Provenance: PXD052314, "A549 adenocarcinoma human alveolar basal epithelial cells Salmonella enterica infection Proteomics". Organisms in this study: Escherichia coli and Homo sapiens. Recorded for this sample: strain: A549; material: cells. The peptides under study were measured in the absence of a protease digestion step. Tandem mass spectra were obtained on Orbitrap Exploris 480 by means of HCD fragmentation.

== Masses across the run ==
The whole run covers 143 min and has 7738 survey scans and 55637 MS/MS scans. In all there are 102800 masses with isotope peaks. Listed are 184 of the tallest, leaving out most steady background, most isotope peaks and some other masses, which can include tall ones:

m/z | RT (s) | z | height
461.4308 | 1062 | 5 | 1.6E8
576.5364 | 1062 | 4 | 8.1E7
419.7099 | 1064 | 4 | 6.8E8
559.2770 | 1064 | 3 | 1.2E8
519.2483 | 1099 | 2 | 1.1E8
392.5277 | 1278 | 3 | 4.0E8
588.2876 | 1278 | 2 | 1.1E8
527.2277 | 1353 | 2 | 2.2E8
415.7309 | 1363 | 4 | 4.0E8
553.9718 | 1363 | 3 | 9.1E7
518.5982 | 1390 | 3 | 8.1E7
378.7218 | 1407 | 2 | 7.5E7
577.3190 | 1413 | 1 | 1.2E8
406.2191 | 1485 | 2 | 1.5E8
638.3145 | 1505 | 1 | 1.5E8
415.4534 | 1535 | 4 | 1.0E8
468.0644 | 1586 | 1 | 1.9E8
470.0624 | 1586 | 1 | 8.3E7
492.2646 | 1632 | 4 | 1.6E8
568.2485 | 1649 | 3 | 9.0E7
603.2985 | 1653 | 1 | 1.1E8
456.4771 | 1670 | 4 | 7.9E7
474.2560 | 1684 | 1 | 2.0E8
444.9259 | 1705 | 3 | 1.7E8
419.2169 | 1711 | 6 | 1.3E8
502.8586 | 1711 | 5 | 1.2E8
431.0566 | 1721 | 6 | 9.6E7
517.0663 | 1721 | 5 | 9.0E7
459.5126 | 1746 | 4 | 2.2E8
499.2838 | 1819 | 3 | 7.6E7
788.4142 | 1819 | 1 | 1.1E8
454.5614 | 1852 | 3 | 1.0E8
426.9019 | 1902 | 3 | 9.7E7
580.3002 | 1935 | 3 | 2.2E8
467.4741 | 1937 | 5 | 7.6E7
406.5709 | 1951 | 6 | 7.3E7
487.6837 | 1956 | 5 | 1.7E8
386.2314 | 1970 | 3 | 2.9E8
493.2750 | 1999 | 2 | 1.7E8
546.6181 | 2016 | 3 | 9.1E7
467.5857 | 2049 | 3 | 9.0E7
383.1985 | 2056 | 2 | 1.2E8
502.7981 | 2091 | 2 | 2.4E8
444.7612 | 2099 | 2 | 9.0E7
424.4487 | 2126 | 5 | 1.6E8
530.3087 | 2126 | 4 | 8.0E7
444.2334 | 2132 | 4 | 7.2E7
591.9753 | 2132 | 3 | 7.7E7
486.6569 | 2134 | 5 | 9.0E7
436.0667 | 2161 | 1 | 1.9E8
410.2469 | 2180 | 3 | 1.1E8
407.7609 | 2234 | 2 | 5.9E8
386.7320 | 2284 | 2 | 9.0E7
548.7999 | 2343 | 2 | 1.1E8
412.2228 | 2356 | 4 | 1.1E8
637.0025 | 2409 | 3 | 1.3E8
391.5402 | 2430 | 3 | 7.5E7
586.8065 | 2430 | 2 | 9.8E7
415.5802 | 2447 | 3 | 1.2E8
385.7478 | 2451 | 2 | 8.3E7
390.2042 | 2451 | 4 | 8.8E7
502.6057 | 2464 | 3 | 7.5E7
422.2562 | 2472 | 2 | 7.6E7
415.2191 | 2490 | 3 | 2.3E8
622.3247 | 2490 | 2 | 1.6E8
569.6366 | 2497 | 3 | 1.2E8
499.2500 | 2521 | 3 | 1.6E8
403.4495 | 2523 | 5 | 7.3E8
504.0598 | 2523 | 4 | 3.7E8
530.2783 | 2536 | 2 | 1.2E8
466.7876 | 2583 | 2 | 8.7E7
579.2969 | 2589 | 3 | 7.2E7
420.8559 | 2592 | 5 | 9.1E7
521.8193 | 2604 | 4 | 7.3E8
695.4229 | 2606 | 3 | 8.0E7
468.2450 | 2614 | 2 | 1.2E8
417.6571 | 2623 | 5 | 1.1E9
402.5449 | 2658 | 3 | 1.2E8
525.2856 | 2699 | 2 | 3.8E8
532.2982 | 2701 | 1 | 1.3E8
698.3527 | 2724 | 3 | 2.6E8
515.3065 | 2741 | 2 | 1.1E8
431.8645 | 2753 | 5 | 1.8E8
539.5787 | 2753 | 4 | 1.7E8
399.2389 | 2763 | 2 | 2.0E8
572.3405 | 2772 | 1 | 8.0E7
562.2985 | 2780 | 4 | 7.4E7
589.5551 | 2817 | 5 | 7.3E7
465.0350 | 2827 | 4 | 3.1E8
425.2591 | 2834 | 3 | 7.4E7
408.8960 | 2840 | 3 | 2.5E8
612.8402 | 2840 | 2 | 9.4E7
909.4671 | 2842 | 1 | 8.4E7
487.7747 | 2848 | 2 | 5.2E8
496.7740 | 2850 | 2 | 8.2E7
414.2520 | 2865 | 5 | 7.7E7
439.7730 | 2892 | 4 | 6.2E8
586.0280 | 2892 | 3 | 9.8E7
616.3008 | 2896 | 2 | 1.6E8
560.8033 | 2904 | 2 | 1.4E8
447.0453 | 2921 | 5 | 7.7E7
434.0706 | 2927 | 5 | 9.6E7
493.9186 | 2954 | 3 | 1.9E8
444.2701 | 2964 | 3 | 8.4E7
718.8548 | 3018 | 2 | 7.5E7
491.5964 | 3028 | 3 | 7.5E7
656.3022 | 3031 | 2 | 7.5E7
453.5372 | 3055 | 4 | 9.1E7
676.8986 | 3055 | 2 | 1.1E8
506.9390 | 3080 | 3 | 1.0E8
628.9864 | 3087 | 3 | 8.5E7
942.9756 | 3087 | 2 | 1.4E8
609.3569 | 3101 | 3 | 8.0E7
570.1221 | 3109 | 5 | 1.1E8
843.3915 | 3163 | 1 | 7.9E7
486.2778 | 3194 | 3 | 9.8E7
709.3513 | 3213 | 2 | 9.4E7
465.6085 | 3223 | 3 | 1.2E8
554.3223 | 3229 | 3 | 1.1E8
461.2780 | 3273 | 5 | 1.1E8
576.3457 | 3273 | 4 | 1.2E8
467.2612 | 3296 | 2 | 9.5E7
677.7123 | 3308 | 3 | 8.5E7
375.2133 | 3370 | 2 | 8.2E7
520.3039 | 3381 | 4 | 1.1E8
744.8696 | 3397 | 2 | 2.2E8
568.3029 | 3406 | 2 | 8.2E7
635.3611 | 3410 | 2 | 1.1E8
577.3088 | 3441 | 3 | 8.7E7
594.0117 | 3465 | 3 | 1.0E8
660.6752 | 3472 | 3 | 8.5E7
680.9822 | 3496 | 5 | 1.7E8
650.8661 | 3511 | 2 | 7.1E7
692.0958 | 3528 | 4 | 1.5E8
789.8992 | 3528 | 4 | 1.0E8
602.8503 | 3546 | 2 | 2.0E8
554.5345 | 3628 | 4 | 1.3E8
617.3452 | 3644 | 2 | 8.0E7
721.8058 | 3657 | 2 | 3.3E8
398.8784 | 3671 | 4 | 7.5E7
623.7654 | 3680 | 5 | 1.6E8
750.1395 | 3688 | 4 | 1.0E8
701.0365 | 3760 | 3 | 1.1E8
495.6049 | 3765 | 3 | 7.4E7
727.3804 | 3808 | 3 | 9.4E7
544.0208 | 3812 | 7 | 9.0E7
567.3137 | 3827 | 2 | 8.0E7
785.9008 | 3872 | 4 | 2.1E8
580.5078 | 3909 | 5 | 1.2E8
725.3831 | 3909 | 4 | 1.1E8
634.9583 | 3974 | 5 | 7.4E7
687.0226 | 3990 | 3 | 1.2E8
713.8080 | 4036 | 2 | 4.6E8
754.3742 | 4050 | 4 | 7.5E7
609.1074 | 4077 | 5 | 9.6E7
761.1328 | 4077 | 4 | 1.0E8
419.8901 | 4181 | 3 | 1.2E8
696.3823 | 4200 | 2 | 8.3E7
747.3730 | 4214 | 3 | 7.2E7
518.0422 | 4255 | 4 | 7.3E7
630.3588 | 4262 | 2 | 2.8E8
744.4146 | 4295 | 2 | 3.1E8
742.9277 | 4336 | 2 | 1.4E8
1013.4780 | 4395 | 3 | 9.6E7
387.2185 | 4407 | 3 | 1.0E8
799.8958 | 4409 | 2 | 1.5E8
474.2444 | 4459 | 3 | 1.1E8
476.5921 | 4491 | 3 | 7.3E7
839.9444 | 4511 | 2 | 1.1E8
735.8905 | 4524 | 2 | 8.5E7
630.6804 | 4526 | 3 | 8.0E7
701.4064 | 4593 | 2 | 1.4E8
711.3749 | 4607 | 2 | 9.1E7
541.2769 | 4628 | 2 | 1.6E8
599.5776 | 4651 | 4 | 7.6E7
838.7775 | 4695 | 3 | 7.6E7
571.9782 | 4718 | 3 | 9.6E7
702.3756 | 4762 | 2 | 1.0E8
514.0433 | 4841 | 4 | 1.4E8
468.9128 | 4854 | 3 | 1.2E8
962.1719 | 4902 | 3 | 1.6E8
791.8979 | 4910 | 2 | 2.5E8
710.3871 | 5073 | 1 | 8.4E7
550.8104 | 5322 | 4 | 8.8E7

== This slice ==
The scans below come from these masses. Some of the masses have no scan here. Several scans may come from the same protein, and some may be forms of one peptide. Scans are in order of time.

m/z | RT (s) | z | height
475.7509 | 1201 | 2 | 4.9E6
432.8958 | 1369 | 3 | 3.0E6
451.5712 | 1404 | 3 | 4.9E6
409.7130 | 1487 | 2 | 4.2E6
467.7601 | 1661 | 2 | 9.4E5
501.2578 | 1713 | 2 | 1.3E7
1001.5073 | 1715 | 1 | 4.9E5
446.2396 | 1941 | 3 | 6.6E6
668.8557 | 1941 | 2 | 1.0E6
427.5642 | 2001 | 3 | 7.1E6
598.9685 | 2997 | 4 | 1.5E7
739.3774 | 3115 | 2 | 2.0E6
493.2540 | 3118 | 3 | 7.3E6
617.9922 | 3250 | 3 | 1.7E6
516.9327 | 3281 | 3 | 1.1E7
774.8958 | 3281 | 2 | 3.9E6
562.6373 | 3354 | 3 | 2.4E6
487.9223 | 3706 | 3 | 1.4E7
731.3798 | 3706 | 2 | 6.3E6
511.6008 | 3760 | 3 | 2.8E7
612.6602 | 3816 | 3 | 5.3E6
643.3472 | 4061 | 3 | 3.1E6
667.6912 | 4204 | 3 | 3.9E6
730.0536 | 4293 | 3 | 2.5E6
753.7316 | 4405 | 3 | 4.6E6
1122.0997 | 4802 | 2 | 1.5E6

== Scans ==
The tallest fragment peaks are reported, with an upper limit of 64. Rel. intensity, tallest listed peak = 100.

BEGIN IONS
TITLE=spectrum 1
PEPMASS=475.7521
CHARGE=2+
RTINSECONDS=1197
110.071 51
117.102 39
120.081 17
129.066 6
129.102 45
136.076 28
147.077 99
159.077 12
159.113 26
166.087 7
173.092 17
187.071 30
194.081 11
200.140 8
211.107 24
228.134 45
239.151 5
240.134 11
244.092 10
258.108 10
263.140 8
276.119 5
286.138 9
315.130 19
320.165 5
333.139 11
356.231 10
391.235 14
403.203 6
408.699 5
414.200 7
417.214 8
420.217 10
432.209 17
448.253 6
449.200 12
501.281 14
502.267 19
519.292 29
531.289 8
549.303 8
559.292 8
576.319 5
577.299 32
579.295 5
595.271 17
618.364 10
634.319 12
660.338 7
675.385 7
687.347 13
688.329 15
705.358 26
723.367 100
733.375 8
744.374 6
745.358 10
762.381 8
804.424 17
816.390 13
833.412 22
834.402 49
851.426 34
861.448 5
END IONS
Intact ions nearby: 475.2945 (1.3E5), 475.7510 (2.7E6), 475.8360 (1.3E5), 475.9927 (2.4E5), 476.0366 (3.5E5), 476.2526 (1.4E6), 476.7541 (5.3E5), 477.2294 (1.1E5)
First choice: VQKYVGEGA
Estimated confidence: 99%
Protein: 26S proteasome regulatory subunit 7 (PSMC2, P35998)
Peak assignments: y_2 147.077 | y_3 276.119 | y_4 333.139 | y_5 432.209 | y_6 595.271 | y_7 723.367 | y_8 851.426 | b_2 228.134 | b_3 356.231 | b_4 519.292 | b_5 618.364 | b_6 675.385 | b_7 804.424 | b_8 861.448 | y_2-H2O 129.066 | y_3-H2O 258.108 | y_4-H2O 315.130 | y_5-H2O 414.200 | y_7-H2O 705.358 | y_8-H2O 833.412 | y_8-NH3 834.402 | y_8-H2O++ 417.214 | b_2-NH3 211.107 | b_4-H2O 501.281 | b_4-NH3 502.267 | a_2 200.140 | internal GE-CO 159.077 | internal GE 187.071 | internal GEG 244.092 | internal YV 263.140 | internal VGE 286.138 | internal KYV 391.235 | internal KYVG 448.253 | imm(Y) 136.076

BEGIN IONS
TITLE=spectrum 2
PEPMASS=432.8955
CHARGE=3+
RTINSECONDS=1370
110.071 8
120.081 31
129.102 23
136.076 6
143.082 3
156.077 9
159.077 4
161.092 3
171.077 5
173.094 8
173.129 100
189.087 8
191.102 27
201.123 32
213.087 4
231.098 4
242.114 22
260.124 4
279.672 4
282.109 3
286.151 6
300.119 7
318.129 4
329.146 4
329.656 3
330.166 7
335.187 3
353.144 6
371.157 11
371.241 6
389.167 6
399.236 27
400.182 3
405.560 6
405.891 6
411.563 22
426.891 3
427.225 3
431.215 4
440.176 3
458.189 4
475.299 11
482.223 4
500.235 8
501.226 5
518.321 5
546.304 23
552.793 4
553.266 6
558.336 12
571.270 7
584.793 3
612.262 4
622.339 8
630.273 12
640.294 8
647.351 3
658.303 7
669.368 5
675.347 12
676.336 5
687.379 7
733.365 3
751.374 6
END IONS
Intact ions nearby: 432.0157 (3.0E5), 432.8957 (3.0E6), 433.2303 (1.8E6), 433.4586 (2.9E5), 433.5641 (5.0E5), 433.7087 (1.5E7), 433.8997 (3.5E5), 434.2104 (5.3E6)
First choice: RELFEM[Oxidation]ARTK
Estimated confidence: 99%
Protein: 26S proteasome regulatory subunit 7 (PSMC2, P35998)
Peak assignments: y_4 475.299 | y_5 622.339 | y_6 751.374 | b_2 286.151 | b_3 399.236 | b_4 546.304 | b_5 675.347 | y_1-H2O 129.102 | y_5-CH4SO 558.336 | y_6-CH4SO 687.379 | y_6-H2O 733.365 | a_3 371.241 | a_5 647.351 | parent-CH4SO+++ 411.563 | parent-H2O+++ 426.891 | imm(F) 120.081 | parent-H2O+++ 13C 427.225

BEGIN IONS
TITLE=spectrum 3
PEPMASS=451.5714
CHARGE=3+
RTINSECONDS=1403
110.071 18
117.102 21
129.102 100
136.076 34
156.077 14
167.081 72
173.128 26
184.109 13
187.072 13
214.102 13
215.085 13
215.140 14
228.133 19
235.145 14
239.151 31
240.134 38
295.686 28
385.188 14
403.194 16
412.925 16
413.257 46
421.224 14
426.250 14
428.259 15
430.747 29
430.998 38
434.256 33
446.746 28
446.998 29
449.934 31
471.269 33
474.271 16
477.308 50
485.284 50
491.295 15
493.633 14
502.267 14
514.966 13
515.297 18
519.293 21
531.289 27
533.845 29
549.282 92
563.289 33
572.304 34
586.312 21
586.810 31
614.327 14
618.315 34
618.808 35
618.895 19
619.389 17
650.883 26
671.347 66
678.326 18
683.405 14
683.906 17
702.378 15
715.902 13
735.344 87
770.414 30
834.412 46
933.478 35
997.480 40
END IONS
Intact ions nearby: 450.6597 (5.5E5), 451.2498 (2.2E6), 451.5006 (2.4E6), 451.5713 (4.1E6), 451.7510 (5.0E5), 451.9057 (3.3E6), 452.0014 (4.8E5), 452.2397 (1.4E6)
Relative to scan 1, this peptide measures about 402.20 Da heavier. Shared peaks include scan 1's b_2 and b_4. Moved by the same mass: scan 1's y_2 to 549.282 (y_5 here), y_3 to 678.326 (y_6 here), y_4 to 735.344 (y_7 here), y_5 to 834.412 (y_8 here), y_6 to 997.480 (y_9 here).
First choice: VQKYVGEGARM[Oxidation]V
Estimated confidence: 99%
Protein: 26S proteasome regulatory subunit 7 (PSMC2, P35998)
Peak assignments: y_3 421.224 | y_5 549.282 | y_6 678.326 | y_7 735.344 | y_8 834.412 | y_9 997.480 | y_10++ 563.289 | b_2 228.133 | b_4 519.293 | b_11++ 618.315 | y_4-CH4SO 428.259 | y_5-CH4SO 485.284 | y_6-CH4SO 614.327 | y_7-CH4SO 671.347 | y_8-CH4SO 770.414 | y_9-CH4SO 933.478 | y_10-CH4SO++ 531.289 | y_11-NH3++ 618.808 | b_4-NH3 502.267 | a_4 491.295 | imm(Y) 136.076

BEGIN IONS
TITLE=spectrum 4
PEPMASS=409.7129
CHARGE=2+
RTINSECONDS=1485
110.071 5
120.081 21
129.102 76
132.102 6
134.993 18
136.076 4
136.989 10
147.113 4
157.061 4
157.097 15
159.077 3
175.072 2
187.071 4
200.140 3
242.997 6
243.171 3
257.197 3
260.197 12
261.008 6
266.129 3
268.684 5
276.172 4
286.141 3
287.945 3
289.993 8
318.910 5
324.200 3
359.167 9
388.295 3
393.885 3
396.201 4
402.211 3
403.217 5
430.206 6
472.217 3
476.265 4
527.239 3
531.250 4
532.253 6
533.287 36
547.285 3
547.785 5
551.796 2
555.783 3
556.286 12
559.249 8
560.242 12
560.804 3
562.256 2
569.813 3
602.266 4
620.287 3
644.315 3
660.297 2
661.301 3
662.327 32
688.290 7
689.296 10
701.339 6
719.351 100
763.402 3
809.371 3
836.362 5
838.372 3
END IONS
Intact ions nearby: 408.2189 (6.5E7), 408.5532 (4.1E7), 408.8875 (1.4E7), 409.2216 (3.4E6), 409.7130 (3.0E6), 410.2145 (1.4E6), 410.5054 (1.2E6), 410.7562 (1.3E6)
First choice: VGEGARMV
Estimated confidence: 99%
Protein: 26S proteasome regulatory subunit 7 (PSMC2, P35998)
Peak assignments: y_4 476.265 | y_5 533.287 | y_6 662.327 | y_7 719.351 | b_2 157.097 | b_3 286.141 | b_7 701.339 | y_6-H2O 644.315 | a_2 129.102 | internal GE-CO 159.077 | internal GE 187.071
Likely interfering peptide: SDRAEEFKKL (3+), giving y_1 132.102 | y_2 260.197 | b_3 359.167 | y_3 388.295 | b_4 430.206 | b_5 559.249 | b_6 688.290

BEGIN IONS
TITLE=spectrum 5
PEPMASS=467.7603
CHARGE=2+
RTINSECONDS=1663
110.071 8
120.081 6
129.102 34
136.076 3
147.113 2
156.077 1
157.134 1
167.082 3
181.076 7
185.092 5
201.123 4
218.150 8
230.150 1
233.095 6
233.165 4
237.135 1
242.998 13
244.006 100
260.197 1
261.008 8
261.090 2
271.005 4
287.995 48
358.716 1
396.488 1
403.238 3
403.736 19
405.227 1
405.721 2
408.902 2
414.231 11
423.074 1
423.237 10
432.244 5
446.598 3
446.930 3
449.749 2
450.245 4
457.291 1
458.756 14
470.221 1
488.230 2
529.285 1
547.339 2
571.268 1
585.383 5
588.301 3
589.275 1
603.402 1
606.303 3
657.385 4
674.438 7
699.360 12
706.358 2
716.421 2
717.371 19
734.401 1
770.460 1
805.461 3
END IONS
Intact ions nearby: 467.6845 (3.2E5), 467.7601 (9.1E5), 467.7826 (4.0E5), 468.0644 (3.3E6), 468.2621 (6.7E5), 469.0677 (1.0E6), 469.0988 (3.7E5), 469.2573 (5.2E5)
First choice: EMARTKKA
Estimated confidence: 99%
Protein: 26S proteasome regulatory subunit 7 (PSMC2, P35998)
Peak assignments: y_2 218.150 | y_5 603.402 | y_6 674.438 | y_7 805.461 | y_7++ 403.238 | b_2 261.090 | b_4 488.230 | b_5 589.275 | b_6 717.371 | b_7++ 423.237 | y_2-NH3 201.123 | y_5-H2O 585.383 | b_4-H2O 470.221 | b_5-H2O 571.268 | b_6-H2O 699.360 | b_7-H2O++ 414.231 | a_2 233.095 | parent-H2O++ 458.756 | internal ARTK 457.291

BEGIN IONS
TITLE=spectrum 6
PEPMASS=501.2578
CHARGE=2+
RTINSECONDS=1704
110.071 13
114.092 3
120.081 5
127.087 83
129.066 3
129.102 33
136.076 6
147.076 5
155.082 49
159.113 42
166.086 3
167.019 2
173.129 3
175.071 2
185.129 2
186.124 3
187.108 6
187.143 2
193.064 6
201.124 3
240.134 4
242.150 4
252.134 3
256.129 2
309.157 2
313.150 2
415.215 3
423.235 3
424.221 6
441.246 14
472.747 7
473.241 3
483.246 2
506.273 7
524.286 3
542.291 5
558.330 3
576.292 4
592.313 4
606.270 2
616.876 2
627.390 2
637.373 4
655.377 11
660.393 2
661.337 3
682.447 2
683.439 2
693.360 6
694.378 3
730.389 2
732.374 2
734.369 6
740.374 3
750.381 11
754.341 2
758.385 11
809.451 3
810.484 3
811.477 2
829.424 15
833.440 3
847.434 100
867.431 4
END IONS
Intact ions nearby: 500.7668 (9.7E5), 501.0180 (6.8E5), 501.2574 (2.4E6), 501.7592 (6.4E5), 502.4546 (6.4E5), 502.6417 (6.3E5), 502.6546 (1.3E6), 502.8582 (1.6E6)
First choice: GPPGTGKTLCA
Estimated confidence: 99%
Protein: 26S proteasome regulatory subunit 7 (PSMC2, P35998)
Peak assignments: y_2 193.064 | y_6 592.313 | y_7 693.360 | y_8 750.381 | y_9 847.434 | y_9++ 424.221 | y_10++ 472.747 | b_2 155.082 | b_3 252.134 | b_4 309.157 | b_9 809.451 | y_8-H2O 732.374 | y_9-H2O 829.424 | y_9-H2O++ 415.215 | a_2 127.087 | internal GK 186.124 | internal PGT 256.129 | internal PGTG 313.150 | internal PGTGK 441.246 | internal PGTGKT 542.291

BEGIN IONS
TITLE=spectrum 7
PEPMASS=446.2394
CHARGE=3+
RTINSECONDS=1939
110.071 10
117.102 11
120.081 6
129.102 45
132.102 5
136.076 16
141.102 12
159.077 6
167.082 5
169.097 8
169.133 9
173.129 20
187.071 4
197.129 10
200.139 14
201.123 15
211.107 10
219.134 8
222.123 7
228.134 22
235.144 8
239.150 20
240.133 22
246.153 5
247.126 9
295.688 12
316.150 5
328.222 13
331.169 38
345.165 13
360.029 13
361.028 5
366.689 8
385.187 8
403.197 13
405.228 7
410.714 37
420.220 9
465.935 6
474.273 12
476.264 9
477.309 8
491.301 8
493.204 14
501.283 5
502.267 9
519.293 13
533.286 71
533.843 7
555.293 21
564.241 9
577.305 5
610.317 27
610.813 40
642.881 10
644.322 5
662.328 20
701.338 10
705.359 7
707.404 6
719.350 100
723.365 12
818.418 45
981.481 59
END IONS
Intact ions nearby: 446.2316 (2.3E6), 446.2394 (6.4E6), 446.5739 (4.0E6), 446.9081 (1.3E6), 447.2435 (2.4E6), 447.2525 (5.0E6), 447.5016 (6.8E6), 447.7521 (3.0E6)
Compared with scan 3, this peptide measures about 16.00 Da lighter. The peaks in common include scan 3's b_2 and b_4. Shifted by that mass, divided by the ion's charge: scan 3's b_11++ to 610.317, y_3 to 405.228, y_5 to 533.286, y_6 to 662.328, y_7 to 719.350.
First choice: VQKYVGEGARMV
Estimated confidence: 99%
Protein: 26S proteasome regulatory subunit 7 (PSMC2, P35998)
Peak assignments: y_3 405.228 | y_4 476.264 | y_5 533.286 | y_6 662.328 | y_7 719.350 | y_8 818.418 | y_9 981.481 | y_10++ 555.293 | b_2 228.134 | b_4 519.293 | b_11++ 610.317 | y_6-H2O 644.322 | y_7-H2O 701.338 | y_11-NH3++ 610.813 | b_2-NH3 211.107 | b_4-H2O 501.283 | b_4-NH3 502.267 | a_2 200.139 | a_4 491.301 | internal GE-CO 159.077 | internal GE 187.071 | imm(Y) 136.076

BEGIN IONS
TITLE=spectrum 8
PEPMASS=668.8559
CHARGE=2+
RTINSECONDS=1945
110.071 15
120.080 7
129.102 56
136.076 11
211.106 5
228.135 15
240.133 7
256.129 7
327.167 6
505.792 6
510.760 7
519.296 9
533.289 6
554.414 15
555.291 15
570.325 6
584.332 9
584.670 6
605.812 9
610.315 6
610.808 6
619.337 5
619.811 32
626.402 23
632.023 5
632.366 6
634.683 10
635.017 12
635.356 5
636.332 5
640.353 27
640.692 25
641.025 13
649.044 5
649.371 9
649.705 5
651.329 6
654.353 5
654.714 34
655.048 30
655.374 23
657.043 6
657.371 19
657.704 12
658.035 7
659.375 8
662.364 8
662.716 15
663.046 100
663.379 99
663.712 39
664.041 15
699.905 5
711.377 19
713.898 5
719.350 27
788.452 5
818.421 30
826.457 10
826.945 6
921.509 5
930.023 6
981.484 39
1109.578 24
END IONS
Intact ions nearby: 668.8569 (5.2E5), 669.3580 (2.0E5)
Same neutral mass as scan 7, at another charge and at about the same time. The peaks in common include scan 7's b_2, b_4, b_11++, y_5, y_7, y_8, y_9 and y_10++.
First choice: VQKYVGEGARMV
Estimated confidence: 99%
Protein: 26S proteasome regulatory subunit 7 (PSMC2, P35998)
Peak assignments: y_5 533.289 | y_7 719.350 | y_8 818.421 | y_9 981.484 | y_10 1109.578 | y_10++ 555.291 | b_2 228.135 | b_4 519.296 | b_11++ 610.315 | y_11-NH3++ 610.808 | b_2-NH3 211.106 | b_6-H2O 657.371 | imm(Y) 136.076

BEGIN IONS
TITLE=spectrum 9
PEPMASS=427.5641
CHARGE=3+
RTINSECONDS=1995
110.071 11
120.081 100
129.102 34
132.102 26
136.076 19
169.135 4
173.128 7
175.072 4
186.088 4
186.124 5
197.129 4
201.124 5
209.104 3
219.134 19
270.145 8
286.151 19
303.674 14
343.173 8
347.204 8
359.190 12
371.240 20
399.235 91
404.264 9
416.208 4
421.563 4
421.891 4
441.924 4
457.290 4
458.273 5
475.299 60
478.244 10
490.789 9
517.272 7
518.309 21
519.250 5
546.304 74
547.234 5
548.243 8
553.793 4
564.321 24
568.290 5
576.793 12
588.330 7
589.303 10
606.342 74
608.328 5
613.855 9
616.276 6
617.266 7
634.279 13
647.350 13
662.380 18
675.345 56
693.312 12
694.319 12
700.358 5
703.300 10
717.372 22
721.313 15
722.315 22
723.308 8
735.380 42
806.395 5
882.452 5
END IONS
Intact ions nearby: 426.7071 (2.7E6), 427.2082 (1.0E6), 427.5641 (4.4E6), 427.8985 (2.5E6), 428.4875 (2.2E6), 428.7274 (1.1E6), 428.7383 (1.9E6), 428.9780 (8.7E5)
Compared with scan 2, this peptide measures about 15.99 Da lighter. Recurring here: that scan's b_2, b_3, b_4, b_5 and y_4. Moved by the same mass: scan 2's y_5 to 606.342, y_6 to 735.380.
First choice: RELFEMARTK
Estimated confidence: 99%
Protein: 26S proteasome regulatory subunit 7 (PSMC2, P35998)
Peak assignments: y_3 404.264 | y_4 475.299 | y_5 606.342 | y_5++ 303.674 | y_6 735.380 | y_7 882.452 | b_2 286.151 | b_3 399.235 | b_4 546.304 | b_5 675.345 | b_6 806.395 | b_8++ 517.272 | y_1-H2O 129.102 | y_4-H2O 457.290 | y_4-NH3 458.273 | y_5-H2O 588.330 | y_5-NH3 589.303 | y_6-H2O 717.372 | y_6-H2O++ 359.190 | y_9-H2O++ 553.793 | a_3 371.240 | a_4 518.309 | a_5 647.350 | parent-H2O+++ 421.563 | parent-NH3+++ 421.891 | imm(F) 120.081

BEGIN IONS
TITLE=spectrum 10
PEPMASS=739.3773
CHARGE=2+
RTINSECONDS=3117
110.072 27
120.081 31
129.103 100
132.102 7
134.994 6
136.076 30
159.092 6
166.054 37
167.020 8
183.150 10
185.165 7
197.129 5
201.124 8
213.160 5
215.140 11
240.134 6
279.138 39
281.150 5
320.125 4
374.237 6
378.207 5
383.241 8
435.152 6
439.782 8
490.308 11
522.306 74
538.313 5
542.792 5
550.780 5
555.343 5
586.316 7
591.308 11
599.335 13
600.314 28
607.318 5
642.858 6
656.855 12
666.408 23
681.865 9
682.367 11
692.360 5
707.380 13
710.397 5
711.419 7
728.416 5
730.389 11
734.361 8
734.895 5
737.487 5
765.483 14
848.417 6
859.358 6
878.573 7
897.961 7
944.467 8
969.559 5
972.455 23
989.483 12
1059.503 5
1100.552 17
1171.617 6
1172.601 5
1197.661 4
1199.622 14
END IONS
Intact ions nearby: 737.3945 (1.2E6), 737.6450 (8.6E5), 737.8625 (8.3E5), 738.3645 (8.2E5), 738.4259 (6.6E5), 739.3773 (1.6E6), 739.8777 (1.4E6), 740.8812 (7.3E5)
First choice: DGFDPRGNIKVLM[Oxidation]
Estimated confidence: 99%
Protein: 26S proteasome regulatory subunit 7 (PSMC2, P35998)
Peak assignments: y_1 166.054 | y_2 279.138 | y_3 378.207 | y_9++ 522.306 | y_12++ 681.865 | b_3 320.125 | b_4 435.152 | b_9 972.455 | b_10 1100.552 | b_10++ 550.780 | b_11 1199.622 | b_11++ 600.314 | b_12++ 656.855 | y_2-CH4SO 215.140 | y_9-CH4SO++ 490.308 | b_11-H2O++ 591.308 | a_9 944.467 | a_11 1171.617 | parent-CH4SO++ 707.380 | internal PRGNI 538.313 | internal PRGNIK 666.408 | imm(F) 120.081 | y_12++ 13C 682.367

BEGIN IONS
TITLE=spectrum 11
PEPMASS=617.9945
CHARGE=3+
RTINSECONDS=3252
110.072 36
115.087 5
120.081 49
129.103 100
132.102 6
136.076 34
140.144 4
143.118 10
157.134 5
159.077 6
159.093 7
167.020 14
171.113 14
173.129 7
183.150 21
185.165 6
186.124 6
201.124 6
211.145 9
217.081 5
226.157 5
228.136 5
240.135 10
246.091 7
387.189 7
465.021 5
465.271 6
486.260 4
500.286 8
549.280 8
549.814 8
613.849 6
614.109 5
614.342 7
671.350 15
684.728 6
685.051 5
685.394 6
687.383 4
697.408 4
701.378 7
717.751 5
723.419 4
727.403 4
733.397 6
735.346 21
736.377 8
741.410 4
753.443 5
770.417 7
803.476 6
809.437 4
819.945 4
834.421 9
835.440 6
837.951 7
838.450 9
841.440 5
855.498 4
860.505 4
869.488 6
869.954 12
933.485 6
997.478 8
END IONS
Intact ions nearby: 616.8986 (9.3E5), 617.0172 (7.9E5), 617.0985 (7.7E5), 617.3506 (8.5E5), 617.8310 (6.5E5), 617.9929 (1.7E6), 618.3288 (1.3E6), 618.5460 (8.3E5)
Compared with scan 3, the neutral mass is about 499.27 Da heavier. Shared peaks include that scan's y_5, y_7, y_8 and y_9. Moved by the same mass: scan 3's b_2 to 727.403 (b_7 here).
First choice: IGSELVQKYVGEGARM[Oxidation]V
Estimated confidence: 99%
Protein: 26S proteasome regulatory subunit 7 (PSMC2, P35998)
Peak assignments: y_5 549.280 | y_7 735.346 | y_8 834.421 | y_9 997.478 | y_13++ 733.397 | y_15++ 841.440 | y_16++ 869.954 | b_2 171.113 | b_4 387.189 | b_7 727.403 | b_8 855.498 | y_2-CH4SO 201.124 | y_7-CH4SO 671.350 | y_8-CH4SO 770.417 | y_9-CH4SO 933.485 | y_15-CH4SO++ 809.437 | y_16-CH4SO++ 837.951 | b_3-H2O 240.135 | a_2 143.118 | imm(Y) 136.076 | y_16-CH4SO++ 13C 838.450

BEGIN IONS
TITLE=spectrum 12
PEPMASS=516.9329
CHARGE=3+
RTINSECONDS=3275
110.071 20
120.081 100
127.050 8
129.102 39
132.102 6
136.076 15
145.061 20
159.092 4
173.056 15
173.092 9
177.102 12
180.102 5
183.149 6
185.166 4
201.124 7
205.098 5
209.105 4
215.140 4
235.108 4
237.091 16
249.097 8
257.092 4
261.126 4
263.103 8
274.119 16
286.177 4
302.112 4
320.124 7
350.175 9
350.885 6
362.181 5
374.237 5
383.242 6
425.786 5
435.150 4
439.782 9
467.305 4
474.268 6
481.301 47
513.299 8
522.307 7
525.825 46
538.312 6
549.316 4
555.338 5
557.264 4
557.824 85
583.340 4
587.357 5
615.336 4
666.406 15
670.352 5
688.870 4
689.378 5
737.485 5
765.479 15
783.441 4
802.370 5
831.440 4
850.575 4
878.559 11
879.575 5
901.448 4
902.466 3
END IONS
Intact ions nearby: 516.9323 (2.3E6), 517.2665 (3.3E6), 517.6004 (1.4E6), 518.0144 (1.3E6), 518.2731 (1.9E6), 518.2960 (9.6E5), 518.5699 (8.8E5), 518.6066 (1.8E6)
Against scan 10, the neutral mass is about 71.04 Da heavier. Shared peaks include that scan's b_3 and b_4. Moved by the same mass, divided by the ion's charge: that scan's y_1 to 237.091 (y_2 here), y_2 to 350.175 (y_3 here), y_9++ to 557.824 (y_10++ here).
First choice: DGFDPRGNIKVLM[Oxidation]A
Estimated confidence: 90%
Protein: 26S proteasome regulatory subunit 7 (PSMC2, P35998)
Peak assignments: y_2 237.091 | y_3 350.175 | y_10++ 557.824 | y_11++ 615.336 | y_12++ 688.870 | b_2 173.056 | b_3 320.124 | b_4 435.150 | y_2-CH4SO 173.092 | y_3-CH4SO 286.177 | y_10-CH4SO++ 525.825 | y_10-NH3++ 549.316 | y_11-CH4SO++ 583.340 | b_3-H2O 302.112 | a_2 145.061 | internal PRGNI 538.312 | internal PRGNIK 666.406 | imm(F) 120.081

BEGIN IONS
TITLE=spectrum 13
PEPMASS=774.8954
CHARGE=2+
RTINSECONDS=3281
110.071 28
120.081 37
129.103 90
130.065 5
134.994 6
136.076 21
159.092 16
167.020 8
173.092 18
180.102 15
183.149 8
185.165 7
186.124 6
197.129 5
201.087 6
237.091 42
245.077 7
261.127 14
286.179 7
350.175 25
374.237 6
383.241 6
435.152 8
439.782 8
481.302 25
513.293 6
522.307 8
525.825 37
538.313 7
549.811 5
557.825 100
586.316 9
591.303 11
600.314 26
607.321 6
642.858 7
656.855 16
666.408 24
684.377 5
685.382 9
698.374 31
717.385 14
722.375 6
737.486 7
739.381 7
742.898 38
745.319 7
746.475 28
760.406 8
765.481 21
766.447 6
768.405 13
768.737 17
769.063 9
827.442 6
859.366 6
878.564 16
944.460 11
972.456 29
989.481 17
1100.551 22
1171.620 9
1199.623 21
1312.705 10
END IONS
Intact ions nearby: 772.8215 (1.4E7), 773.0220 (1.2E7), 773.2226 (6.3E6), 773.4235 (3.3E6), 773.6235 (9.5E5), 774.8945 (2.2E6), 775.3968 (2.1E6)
The same neutral mass as scan 12, at another charge and at about the same time. Recurring here: that scan's b_4, y_2, y_3 and y_10++.
First choice: DGFDPRGNIKVLM[Oxidation]A
Estimated confidence: 99%
Protein: 26S proteasome regulatory subunit 7 (PSMC2, P35998)
Peak assignments: y_2 237.091 | y_3 350.175 | y_10++ 557.825 | y_13++ 717.385 | b_4 435.152 | b_8 859.366 | b_9 972.456 | b_10 1100.551 | b_11 1199.623 | b_11++ 600.314 | b_12 1312.705 | b_12++ 656.855 | y_2-CH4SO 173.092 | y_3-CH4SO 286.179 | y_10-CH4SO++ 525.825 | y_13-CH4SO++ 685.382 | b_11-H2O++ 591.303 | a_9 944.460 | a_11 1171.620 | parent-CH4SO++ 742.898 | internal PRGNI 538.313 | internal PRGNIK 666.408 | imm(F) 120.081

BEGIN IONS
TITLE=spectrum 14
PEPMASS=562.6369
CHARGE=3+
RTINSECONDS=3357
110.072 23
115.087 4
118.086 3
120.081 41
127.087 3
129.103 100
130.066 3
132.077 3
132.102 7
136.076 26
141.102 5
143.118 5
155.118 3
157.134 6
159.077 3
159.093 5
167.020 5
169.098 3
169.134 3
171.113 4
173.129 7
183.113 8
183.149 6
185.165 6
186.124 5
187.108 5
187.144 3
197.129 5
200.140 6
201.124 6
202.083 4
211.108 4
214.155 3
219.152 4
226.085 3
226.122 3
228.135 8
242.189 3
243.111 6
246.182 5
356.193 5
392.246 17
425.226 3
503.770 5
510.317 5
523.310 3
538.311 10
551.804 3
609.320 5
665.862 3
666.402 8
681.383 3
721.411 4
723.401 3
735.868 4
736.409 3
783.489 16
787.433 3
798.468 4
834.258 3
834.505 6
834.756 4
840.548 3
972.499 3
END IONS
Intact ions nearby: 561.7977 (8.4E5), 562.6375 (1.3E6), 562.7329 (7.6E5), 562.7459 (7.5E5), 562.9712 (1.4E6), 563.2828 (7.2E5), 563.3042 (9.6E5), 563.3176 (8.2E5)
First choice: INQLDGFDPRGNIKV
Estimated confidence: 99%
Protein: 26S proteasome regulatory subunit 7 (PSMC2, P35998)
Peak assignments: y_1 118.086 | y_2 246.182 | y_7 783.489 | y_7++ 392.246 | y_10++ 551.804 | y_11++ 609.320 | y_12++ 665.862 | b_2 228.135 | b_3 356.193 | b_2-NH3 211.108 | a_2 200.140 | internal PRGN 425.226 | internal PRGNI 538.311 | internal PRGNIK 666.402 | imm(F) 120.081

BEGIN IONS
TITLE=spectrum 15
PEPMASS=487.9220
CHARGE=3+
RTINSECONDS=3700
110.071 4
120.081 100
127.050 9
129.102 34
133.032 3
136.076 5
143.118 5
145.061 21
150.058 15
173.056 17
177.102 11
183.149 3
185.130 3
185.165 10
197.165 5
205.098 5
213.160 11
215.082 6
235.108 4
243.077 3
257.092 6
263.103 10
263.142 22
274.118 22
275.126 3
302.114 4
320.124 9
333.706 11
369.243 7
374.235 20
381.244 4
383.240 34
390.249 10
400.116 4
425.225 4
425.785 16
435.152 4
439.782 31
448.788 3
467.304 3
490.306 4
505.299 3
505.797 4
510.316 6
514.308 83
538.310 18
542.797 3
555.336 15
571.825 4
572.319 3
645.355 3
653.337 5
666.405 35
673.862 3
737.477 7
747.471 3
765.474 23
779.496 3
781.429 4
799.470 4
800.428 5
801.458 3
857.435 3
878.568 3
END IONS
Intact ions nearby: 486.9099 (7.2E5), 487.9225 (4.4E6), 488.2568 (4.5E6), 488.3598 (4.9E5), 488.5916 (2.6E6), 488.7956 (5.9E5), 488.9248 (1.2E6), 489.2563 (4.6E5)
Against scan 10, this peptide measures about 16.00 Da lighter. Shared peaks include that scan's b_3 and b_4. Moved by the same mass, divided by the ion's charge: that scan's y_1 to 150.058, y_2 to 263.142, y_9++ to 514.308, y_12++ to 673.862.
First choice: DGFDPRGNIKVLM
Estimated confidence: 99%
Protein: 26S proteasome regulatory subunit 7 (PSMC2, P35998)
Peak assignments: y_1 150.058 | y_2 263.142 | y_4 490.306 | y_9++ 514.308 | y_10++ 571.825 | y_11++ 645.355 | y_12++ 673.862 | b_2 173.056 | b_3 320.124 | b_4 435.152 | y_9-NH3++ 505.797 | b_3-H2O 302.114 | a_2 145.061 | internal PRGN 425.225 | internal PRGNI 538.310 | internal PRGNIK 666.405 | imm(F) 120.081

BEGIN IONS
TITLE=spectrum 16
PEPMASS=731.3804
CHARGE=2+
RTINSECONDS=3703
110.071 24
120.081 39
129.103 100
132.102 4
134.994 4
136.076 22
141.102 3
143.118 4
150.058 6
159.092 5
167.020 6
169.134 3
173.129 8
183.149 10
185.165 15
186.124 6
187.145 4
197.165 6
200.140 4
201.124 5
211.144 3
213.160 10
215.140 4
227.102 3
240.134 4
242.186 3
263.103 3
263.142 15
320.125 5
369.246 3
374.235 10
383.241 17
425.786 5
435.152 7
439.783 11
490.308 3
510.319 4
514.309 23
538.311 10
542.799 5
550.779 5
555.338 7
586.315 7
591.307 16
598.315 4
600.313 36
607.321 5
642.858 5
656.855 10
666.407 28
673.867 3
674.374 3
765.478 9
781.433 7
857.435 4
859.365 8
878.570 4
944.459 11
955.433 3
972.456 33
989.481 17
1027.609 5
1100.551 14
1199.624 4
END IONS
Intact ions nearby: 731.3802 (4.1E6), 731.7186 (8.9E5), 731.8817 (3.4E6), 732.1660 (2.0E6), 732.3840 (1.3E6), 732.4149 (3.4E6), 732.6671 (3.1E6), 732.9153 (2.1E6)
The same neutral mass as scan 15, in a different charge state and at about the same time. The peaks in common include scan 15's b_3, b_4, y_1, y_2, y_4, y_9++ and y_12++.
First choice: DGFDPRGNIKVLM
Estimated confidence: 99%
Protein: 26S proteasome regulatory subunit 7 (PSMC2, P35998)
Peak assignments: y_1 150.058 | y_2 263.142 | y_4 490.308 | y_9 1027.609 | y_9++ 514.309 | y_12++ 673.867 | b_3 320.125 | b_4 435.152 | b_8 859.365 | b_9 972.456 | b_10 1100.551 | b_10++ 550.779 | b_11 1199.624 | b_11++ 600.313 | b_12++ 656.855 | b_9-NH3 955.433 | b_11-H2O++ 591.307 | a_9 944.459 | internal PRGNI 538.311 | internal PRGNIK 666.407 | imm(F) 120.081 | y_12++ 13C 674.374

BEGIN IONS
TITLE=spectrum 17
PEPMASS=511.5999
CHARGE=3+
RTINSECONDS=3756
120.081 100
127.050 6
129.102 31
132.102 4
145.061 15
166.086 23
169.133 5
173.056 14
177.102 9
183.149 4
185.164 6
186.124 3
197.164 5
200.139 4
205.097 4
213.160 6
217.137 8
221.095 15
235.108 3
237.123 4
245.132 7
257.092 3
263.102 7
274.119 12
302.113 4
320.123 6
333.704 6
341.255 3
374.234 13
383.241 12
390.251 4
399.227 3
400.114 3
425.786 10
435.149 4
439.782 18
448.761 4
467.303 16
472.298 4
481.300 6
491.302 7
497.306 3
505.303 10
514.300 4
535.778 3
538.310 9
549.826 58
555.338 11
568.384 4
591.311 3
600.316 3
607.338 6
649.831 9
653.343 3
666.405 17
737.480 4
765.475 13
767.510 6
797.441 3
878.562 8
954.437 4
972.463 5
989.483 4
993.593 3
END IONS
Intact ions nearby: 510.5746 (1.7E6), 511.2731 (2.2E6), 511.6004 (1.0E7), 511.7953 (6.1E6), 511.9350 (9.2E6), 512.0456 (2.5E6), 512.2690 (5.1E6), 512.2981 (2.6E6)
Against scan 13, this peptide measures about 16.00 Da lighter. Shared peaks include scan 13's b_4, b_9 and b_11++. Moved by the same mass, divided by the ion's charge: scan 13's y_2 to 221.095, y_10++ to 549.826.
First choice: DGFDPRGNIKVLMA
Estimated confidence: 90%
Protein: 26S proteasome regulatory subunit 7 (PSMC2, P35998)
Peak assignments: y_2 221.095 | y_10++ 549.826 | y_11++ 607.338 | b_2 173.056 | b_3 320.123 | b_4 435.149 | b_9 972.463 | b_11++ 600.316 | b_3-H2O 302.113 | b_9-H2O 954.437 | b_11-H2O++ 591.311 | a_2 145.061 | internal IKV 341.255 | internal KVLM 472.298 | internal PRGNI 538.310 | internal PRGNIK 666.405 | imm(F) 120.081

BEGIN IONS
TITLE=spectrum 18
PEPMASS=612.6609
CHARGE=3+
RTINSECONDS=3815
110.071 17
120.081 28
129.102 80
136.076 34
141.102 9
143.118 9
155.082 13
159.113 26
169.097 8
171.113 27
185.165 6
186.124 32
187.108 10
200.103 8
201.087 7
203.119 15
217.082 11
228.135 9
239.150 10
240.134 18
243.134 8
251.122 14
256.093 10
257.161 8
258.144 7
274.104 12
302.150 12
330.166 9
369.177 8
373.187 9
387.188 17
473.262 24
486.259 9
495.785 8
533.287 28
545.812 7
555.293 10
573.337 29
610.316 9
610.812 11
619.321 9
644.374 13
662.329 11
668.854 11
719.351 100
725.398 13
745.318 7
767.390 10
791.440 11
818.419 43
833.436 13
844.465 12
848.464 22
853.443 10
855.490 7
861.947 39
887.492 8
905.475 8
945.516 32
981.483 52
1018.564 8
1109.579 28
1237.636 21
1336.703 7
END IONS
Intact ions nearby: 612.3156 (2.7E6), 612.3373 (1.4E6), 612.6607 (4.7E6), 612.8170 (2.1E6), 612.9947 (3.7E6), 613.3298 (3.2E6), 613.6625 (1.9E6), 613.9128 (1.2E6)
Relative to scan 11, the neutral mass is about 16.00 Da lighter. Recurring here: that scan's b_2, b_4 and b_8. Moved by the same mass, divided by the ion's charge: that scan's y_5 to 533.287, y_7 to 719.351, y_8 to 818.419, y_9 to 981.483, y_13++ to 725.398.
First choice: IGSELVQKYVGEGARMV
Estimated confidence: 99%
Protein: 26S proteasome regulatory subunit 7 (PSMC2, P35998)
Peak assignments: y_3++ 203.119 | y_5 533.287 | y_6 662.329 | y_7 719.351 | y_8 818.419 | y_9 981.483 | y_10 1109.579 | y_10++ 555.293 | y_11 1237.636 | y_11++ 619.321 | y_12 1336.703 | y_12++ 668.854 | y_13++ 725.398 | y_15++ 833.436 | y_16++ 861.947 | b_2 171.113 | b_3 258.144 | b_4 387.188 | b_8 855.490 | b_9 1018.564 | y_11-H2O++ 610.316 | y_11-NH3++ 610.812 | b_3-H2O 240.134 | b_4-H2O 369.177 | a_2 143.118 | internal SE 217.082 | internal VQ 228.135 | internal EL 243.134 | internal GSE-H2O 256.093 | internal QK 257.161 | internal GSE 274.104 | internal SEL 330.166 | imm(Y) 136.076

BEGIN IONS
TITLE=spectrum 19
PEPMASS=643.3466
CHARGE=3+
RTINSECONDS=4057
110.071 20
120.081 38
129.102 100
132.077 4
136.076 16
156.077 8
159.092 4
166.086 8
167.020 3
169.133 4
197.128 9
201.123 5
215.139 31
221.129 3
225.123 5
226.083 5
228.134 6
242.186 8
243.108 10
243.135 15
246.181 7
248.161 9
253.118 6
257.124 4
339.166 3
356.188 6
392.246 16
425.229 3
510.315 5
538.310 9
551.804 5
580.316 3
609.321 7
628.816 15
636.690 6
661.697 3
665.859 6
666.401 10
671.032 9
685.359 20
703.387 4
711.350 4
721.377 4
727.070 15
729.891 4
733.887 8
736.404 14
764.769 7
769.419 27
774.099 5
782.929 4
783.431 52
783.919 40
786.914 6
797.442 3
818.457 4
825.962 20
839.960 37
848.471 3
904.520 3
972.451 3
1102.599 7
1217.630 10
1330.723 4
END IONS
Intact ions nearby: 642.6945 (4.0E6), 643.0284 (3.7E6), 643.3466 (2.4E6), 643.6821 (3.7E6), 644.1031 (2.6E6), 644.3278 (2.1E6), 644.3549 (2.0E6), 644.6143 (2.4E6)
Compared with scan 14, the neutral mass is about 242.13 Da heavier. Recurring here: scan 14's y_2, y_7++, y_10++, y_11++ and y_12++.
First choice: ELINQLDGFDPRGNIKV
Estimated confidence: 99%
Protein: 26S proteasome regulatory subunit 7 (PSMC2, P35998)
Peak assignments: y_2 246.181 | y_7++ 392.246 | y_10 1102.599 | y_10++ 551.804 | y_11 1217.630 | y_11++ 609.321 | y_12 1330.723 | y_12++ 665.859 | y_13++ 729.891 | y_14++ 786.914 | b_2 243.135 | y_13-NH3++ 721.377 | b_2-H2O 225.123 | b_5-H2O 580.316 | a_2 215.139 | internal PRGN 425.229 | internal PRGNI 538.310 | imm(F) 120.081

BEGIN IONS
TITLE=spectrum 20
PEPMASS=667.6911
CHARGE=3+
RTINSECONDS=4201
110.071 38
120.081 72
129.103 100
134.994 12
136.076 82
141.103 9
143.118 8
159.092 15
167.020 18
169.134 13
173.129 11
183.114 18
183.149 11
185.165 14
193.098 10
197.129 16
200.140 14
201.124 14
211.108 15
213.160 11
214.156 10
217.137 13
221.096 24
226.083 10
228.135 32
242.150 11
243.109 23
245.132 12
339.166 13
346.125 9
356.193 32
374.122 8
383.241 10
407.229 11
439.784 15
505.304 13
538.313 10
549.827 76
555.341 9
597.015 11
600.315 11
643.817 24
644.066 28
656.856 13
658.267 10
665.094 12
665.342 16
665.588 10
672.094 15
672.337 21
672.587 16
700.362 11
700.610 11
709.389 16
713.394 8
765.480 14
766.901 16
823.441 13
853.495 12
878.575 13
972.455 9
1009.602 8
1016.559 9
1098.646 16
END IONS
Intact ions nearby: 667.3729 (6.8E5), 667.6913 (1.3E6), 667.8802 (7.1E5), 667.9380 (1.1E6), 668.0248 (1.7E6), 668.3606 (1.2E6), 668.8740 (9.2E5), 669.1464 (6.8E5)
Relative to scan 14, the neutral mass is about 315.16 Da heavier. Shared peaks include that scan's b_2 and b_3. Moved by the same mass, divided by the ion's charge: scan 14's y_7 to 1098.646 (y_10 here), y_7++ to 549.827 (y_10++ here), y_10++ to 709.389 (y_13++ here), y_11++ to 766.901 (y_14++ here), y_12++ to 823.441 (y_15++ here).
First choice: INQLDGFDPRGNIKVLMA
Estimated confidence: 90%
Protein: 26S proteasome regulatory subunit 7 (PSMC2, P35998)
Peak assignments: y_2 221.096 | y_10 1098.646 | y_10++ 549.827 | y_13++ 709.389 | y_14++ 766.901 | y_15++ 823.441 | b_2 228.135 | b_3 356.193 | b_2-NH3 211.108 | b_3-NH3 339.166 | a_2 200.140 | internal PRGNI 538.313 | imm(F) 120.081

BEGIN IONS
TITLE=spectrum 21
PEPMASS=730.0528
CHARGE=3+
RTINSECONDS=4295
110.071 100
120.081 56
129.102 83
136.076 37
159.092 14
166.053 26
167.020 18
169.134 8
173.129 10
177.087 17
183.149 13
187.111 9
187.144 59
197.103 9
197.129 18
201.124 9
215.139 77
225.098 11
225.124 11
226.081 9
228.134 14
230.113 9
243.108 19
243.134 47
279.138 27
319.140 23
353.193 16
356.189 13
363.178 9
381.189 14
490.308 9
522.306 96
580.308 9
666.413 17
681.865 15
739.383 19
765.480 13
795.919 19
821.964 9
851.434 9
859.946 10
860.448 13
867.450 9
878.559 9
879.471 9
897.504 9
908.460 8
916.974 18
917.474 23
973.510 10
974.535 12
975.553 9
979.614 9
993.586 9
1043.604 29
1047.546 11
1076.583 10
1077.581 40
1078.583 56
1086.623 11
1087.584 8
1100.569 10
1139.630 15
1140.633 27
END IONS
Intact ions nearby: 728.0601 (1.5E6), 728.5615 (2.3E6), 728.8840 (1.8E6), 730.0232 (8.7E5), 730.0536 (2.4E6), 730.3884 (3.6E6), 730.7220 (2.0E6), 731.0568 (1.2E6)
Relative to scan 10, this peptide measures about 710.40 Da heavier. Recurring here: scan 10's y_1, y_2, y_9++ and y_12++.
First choice: ELINQLDGFDPRGNIKVLM[Oxidation]
Estimated confidence: 99%
Protein: 26S proteasome regulatory subunit 7 (PSMC2, P35998)
Peak assignments: y_1 166.053 | y_2 279.138 | y_9 1043.604 | y_9++ 522.306 | y_12++ 681.865 | y_13++ 739.383 | y_14++ 795.919 | y_15++ 859.946 | y_16++ 916.974 | y_17++ 973.510 | b_2 243.134 | y_9-CH4SO++ 490.308 | y_15-NH3++ 851.434 | y_16-NH3++ 908.460 | b_2-H2O 225.124 | b_5-H2O 580.308 | a_2 215.139 | imm(F) 120.081 | y_15++ 13C 860.448 | y_16++ 13C 917.474

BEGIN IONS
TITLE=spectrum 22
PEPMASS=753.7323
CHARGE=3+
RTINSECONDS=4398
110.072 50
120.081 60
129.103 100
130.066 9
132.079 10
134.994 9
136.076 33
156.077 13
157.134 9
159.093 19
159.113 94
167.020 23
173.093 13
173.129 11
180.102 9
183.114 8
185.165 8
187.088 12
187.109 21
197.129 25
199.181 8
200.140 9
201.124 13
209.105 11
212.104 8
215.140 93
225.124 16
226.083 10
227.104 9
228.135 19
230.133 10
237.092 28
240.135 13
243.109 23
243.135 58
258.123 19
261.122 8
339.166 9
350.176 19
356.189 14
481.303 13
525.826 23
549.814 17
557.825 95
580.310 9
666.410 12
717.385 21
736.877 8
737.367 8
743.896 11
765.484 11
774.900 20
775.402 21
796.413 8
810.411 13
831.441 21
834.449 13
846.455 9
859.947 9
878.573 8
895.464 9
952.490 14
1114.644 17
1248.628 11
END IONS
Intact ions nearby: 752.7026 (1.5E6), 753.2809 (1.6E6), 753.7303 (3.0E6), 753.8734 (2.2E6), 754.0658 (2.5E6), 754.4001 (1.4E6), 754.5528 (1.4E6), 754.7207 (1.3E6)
Against scan 21, the neutral mass is about 71.04 Da heavier. Recurring here: that scan's b_2. Shifted by that mass, divided by the ion's charge: scan 21's y_1 to 237.092 (y_2 here), y_2 to 350.176 (y_3 here), y_9 to 1114.644 (y_10 here), y_9++ to 557.825 (y_10++ here), y_12++ to 717.385 (y_13++ here).
First choice: ELINQLDGFDPRGNIKVLM[Oxidation]A
Estimated confidence: 90%
Protein: 26S proteasome regulatory subunit 7 (PSMC2, P35998)
Peak assignments: y_2 237.092 | y_3 350.176 | y_10 1114.644 | y_10++ 557.825 | y_13++ 717.385 | y_14++ 774.900 | y_15++ 831.441 | y_16++ 895.464 | y_17++ 952.490 | b_2 243.135 | y_2-CH4SO 173.093 | y_10-CH4SO++ 525.826 | b_2-H2O 225.124 | b_5-H2O 580.310 | a_2 215.140 | internal PRGNIK 666.410 | imm(F) 120.081 | y_14++ 13C 775.402

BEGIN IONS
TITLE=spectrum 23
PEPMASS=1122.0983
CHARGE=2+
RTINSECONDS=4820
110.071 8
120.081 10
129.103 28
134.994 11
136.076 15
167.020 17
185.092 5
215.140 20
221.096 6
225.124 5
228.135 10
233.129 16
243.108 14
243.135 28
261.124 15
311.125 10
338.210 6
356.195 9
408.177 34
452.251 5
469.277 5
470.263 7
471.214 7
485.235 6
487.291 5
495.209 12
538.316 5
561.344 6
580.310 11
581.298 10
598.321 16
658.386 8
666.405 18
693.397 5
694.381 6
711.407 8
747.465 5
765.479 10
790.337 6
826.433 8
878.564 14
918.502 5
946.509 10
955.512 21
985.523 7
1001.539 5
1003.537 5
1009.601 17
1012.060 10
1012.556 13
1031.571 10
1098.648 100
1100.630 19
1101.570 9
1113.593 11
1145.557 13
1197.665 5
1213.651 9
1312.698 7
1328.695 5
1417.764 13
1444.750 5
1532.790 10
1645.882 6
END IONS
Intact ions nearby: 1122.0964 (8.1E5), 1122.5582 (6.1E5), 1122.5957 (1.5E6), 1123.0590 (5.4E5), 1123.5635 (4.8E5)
Compared with scan 22, the neutral mass is about 15.99 Da lighter. Recurring here: scan 22's b_2. Shifted by that mass: scan 22's y_2 to 221.096, y_10 to 1098.648.
First choice: ELINQLDGFDPRGNIKVLMA
Estimated confidence: 99%
Protein: 26S proteasome regulatory subunit 7 (PSMC2, P35998)
Peak assignments: y_2 221.096 | y_5 561.344 | y_10 1098.648 | y_13 1417.764 | y_14 1532.790 | y_15 1645.882 | b_2 243.135 | b_4 470.263 | b_5 598.321 | b_6 711.407 | b_7 826.433 | b_10 1145.557 | b_17++ 955.512 | b_18++ 1012.060 | b_2-H2O 225.124 | b_3-H2O 338.210 | b_4-H2O 452.251 | b_5-H2O 580.310 | b_5-NH3 581.298 | b_6-H2O 693.397 | b_6-NH3 694.381 | b_17-H2O++ 946.509 | b_18-NH3++ 1003.537 | a_2 215.140 | parent-NH3++ 1113.593 | internal IN 228.135 | internal NQ 243.108 | internal INQ 356.195 | internal LINQ 469.277 | internal PRGNIK 666.405 | imm(F) 120.081 | b_18++ 13C 1012.556

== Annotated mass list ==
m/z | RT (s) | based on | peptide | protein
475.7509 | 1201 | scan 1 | VQKYVGEGA | PSMC2
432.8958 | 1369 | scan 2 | RELFEM[Oxidation]ARTK | PSMC2
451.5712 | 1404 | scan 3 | VQKYVGEGARM[Oxidation]V | PSMC2
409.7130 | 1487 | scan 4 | VGEGARMV | PSMC2
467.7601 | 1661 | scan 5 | EMARTKKA | PSMC2
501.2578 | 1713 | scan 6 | GPPGTGKTLCA | PSMC2
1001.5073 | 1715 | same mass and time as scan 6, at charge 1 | GPPGTGKTLCA | PSMC2
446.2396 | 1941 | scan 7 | VQKYVGEGARMV | PSMC2
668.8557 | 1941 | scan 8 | VQKYVGEGARMV | PSMC2
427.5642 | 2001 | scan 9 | RELFEMARTK | PSMC2
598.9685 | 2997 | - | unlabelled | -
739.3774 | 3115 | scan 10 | DGFDPRGNIKVLM[Oxidation] | PSMC2
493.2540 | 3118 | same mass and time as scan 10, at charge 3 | DGFDPRGNIKVLM[Oxidation] | PSMC2
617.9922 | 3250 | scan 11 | IGSELVQKYVGEGARM[Oxidation]V | PSMC2
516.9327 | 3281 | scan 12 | DGFDPRGNIKVLM[Oxidation]A | PSMC2
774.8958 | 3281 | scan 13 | DGFDPRGNIKVLM[Oxidation]A | PSMC2
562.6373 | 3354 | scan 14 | INQLDGFDPRGNIKV | PSMC2
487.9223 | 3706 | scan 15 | DGFDPRGNIKVLM | PSMC2
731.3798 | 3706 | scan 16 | DGFDPRGNIKVLM | PSMC2
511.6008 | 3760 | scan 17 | DGFDPRGNIKVLMA | PSMC2
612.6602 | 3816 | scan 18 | IGSELVQKYVGEGARMV | PSMC2
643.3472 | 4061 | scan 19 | ELINQLDGFDPRGNIKV | PSMC2
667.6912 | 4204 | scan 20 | INQLDGFDPRGNIKVLMA | PSMC2
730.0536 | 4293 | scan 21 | ELINQLDGFDPRGNIKVLM[Oxidation] | PSMC2
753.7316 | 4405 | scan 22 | ELINQLDGFDPRGNIKVLM[Oxidation]A | PSMC2
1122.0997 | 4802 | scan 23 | ELINQLDGFDPRGNIKVLMA | PSMC2

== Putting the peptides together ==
- Scans 1, 2, 3, 4, 5, 6, 7, 8, 9, 10, 11, 12, 13, 14, 15, 16, 17, 18, 19, 20, 21, 22 and 23: 14 peptides of 26S proteasome regulatory subunit 7 (PSMC2, P35998). These scans cover residues 216-226, 241-269 and 301-320 of its 433 residues.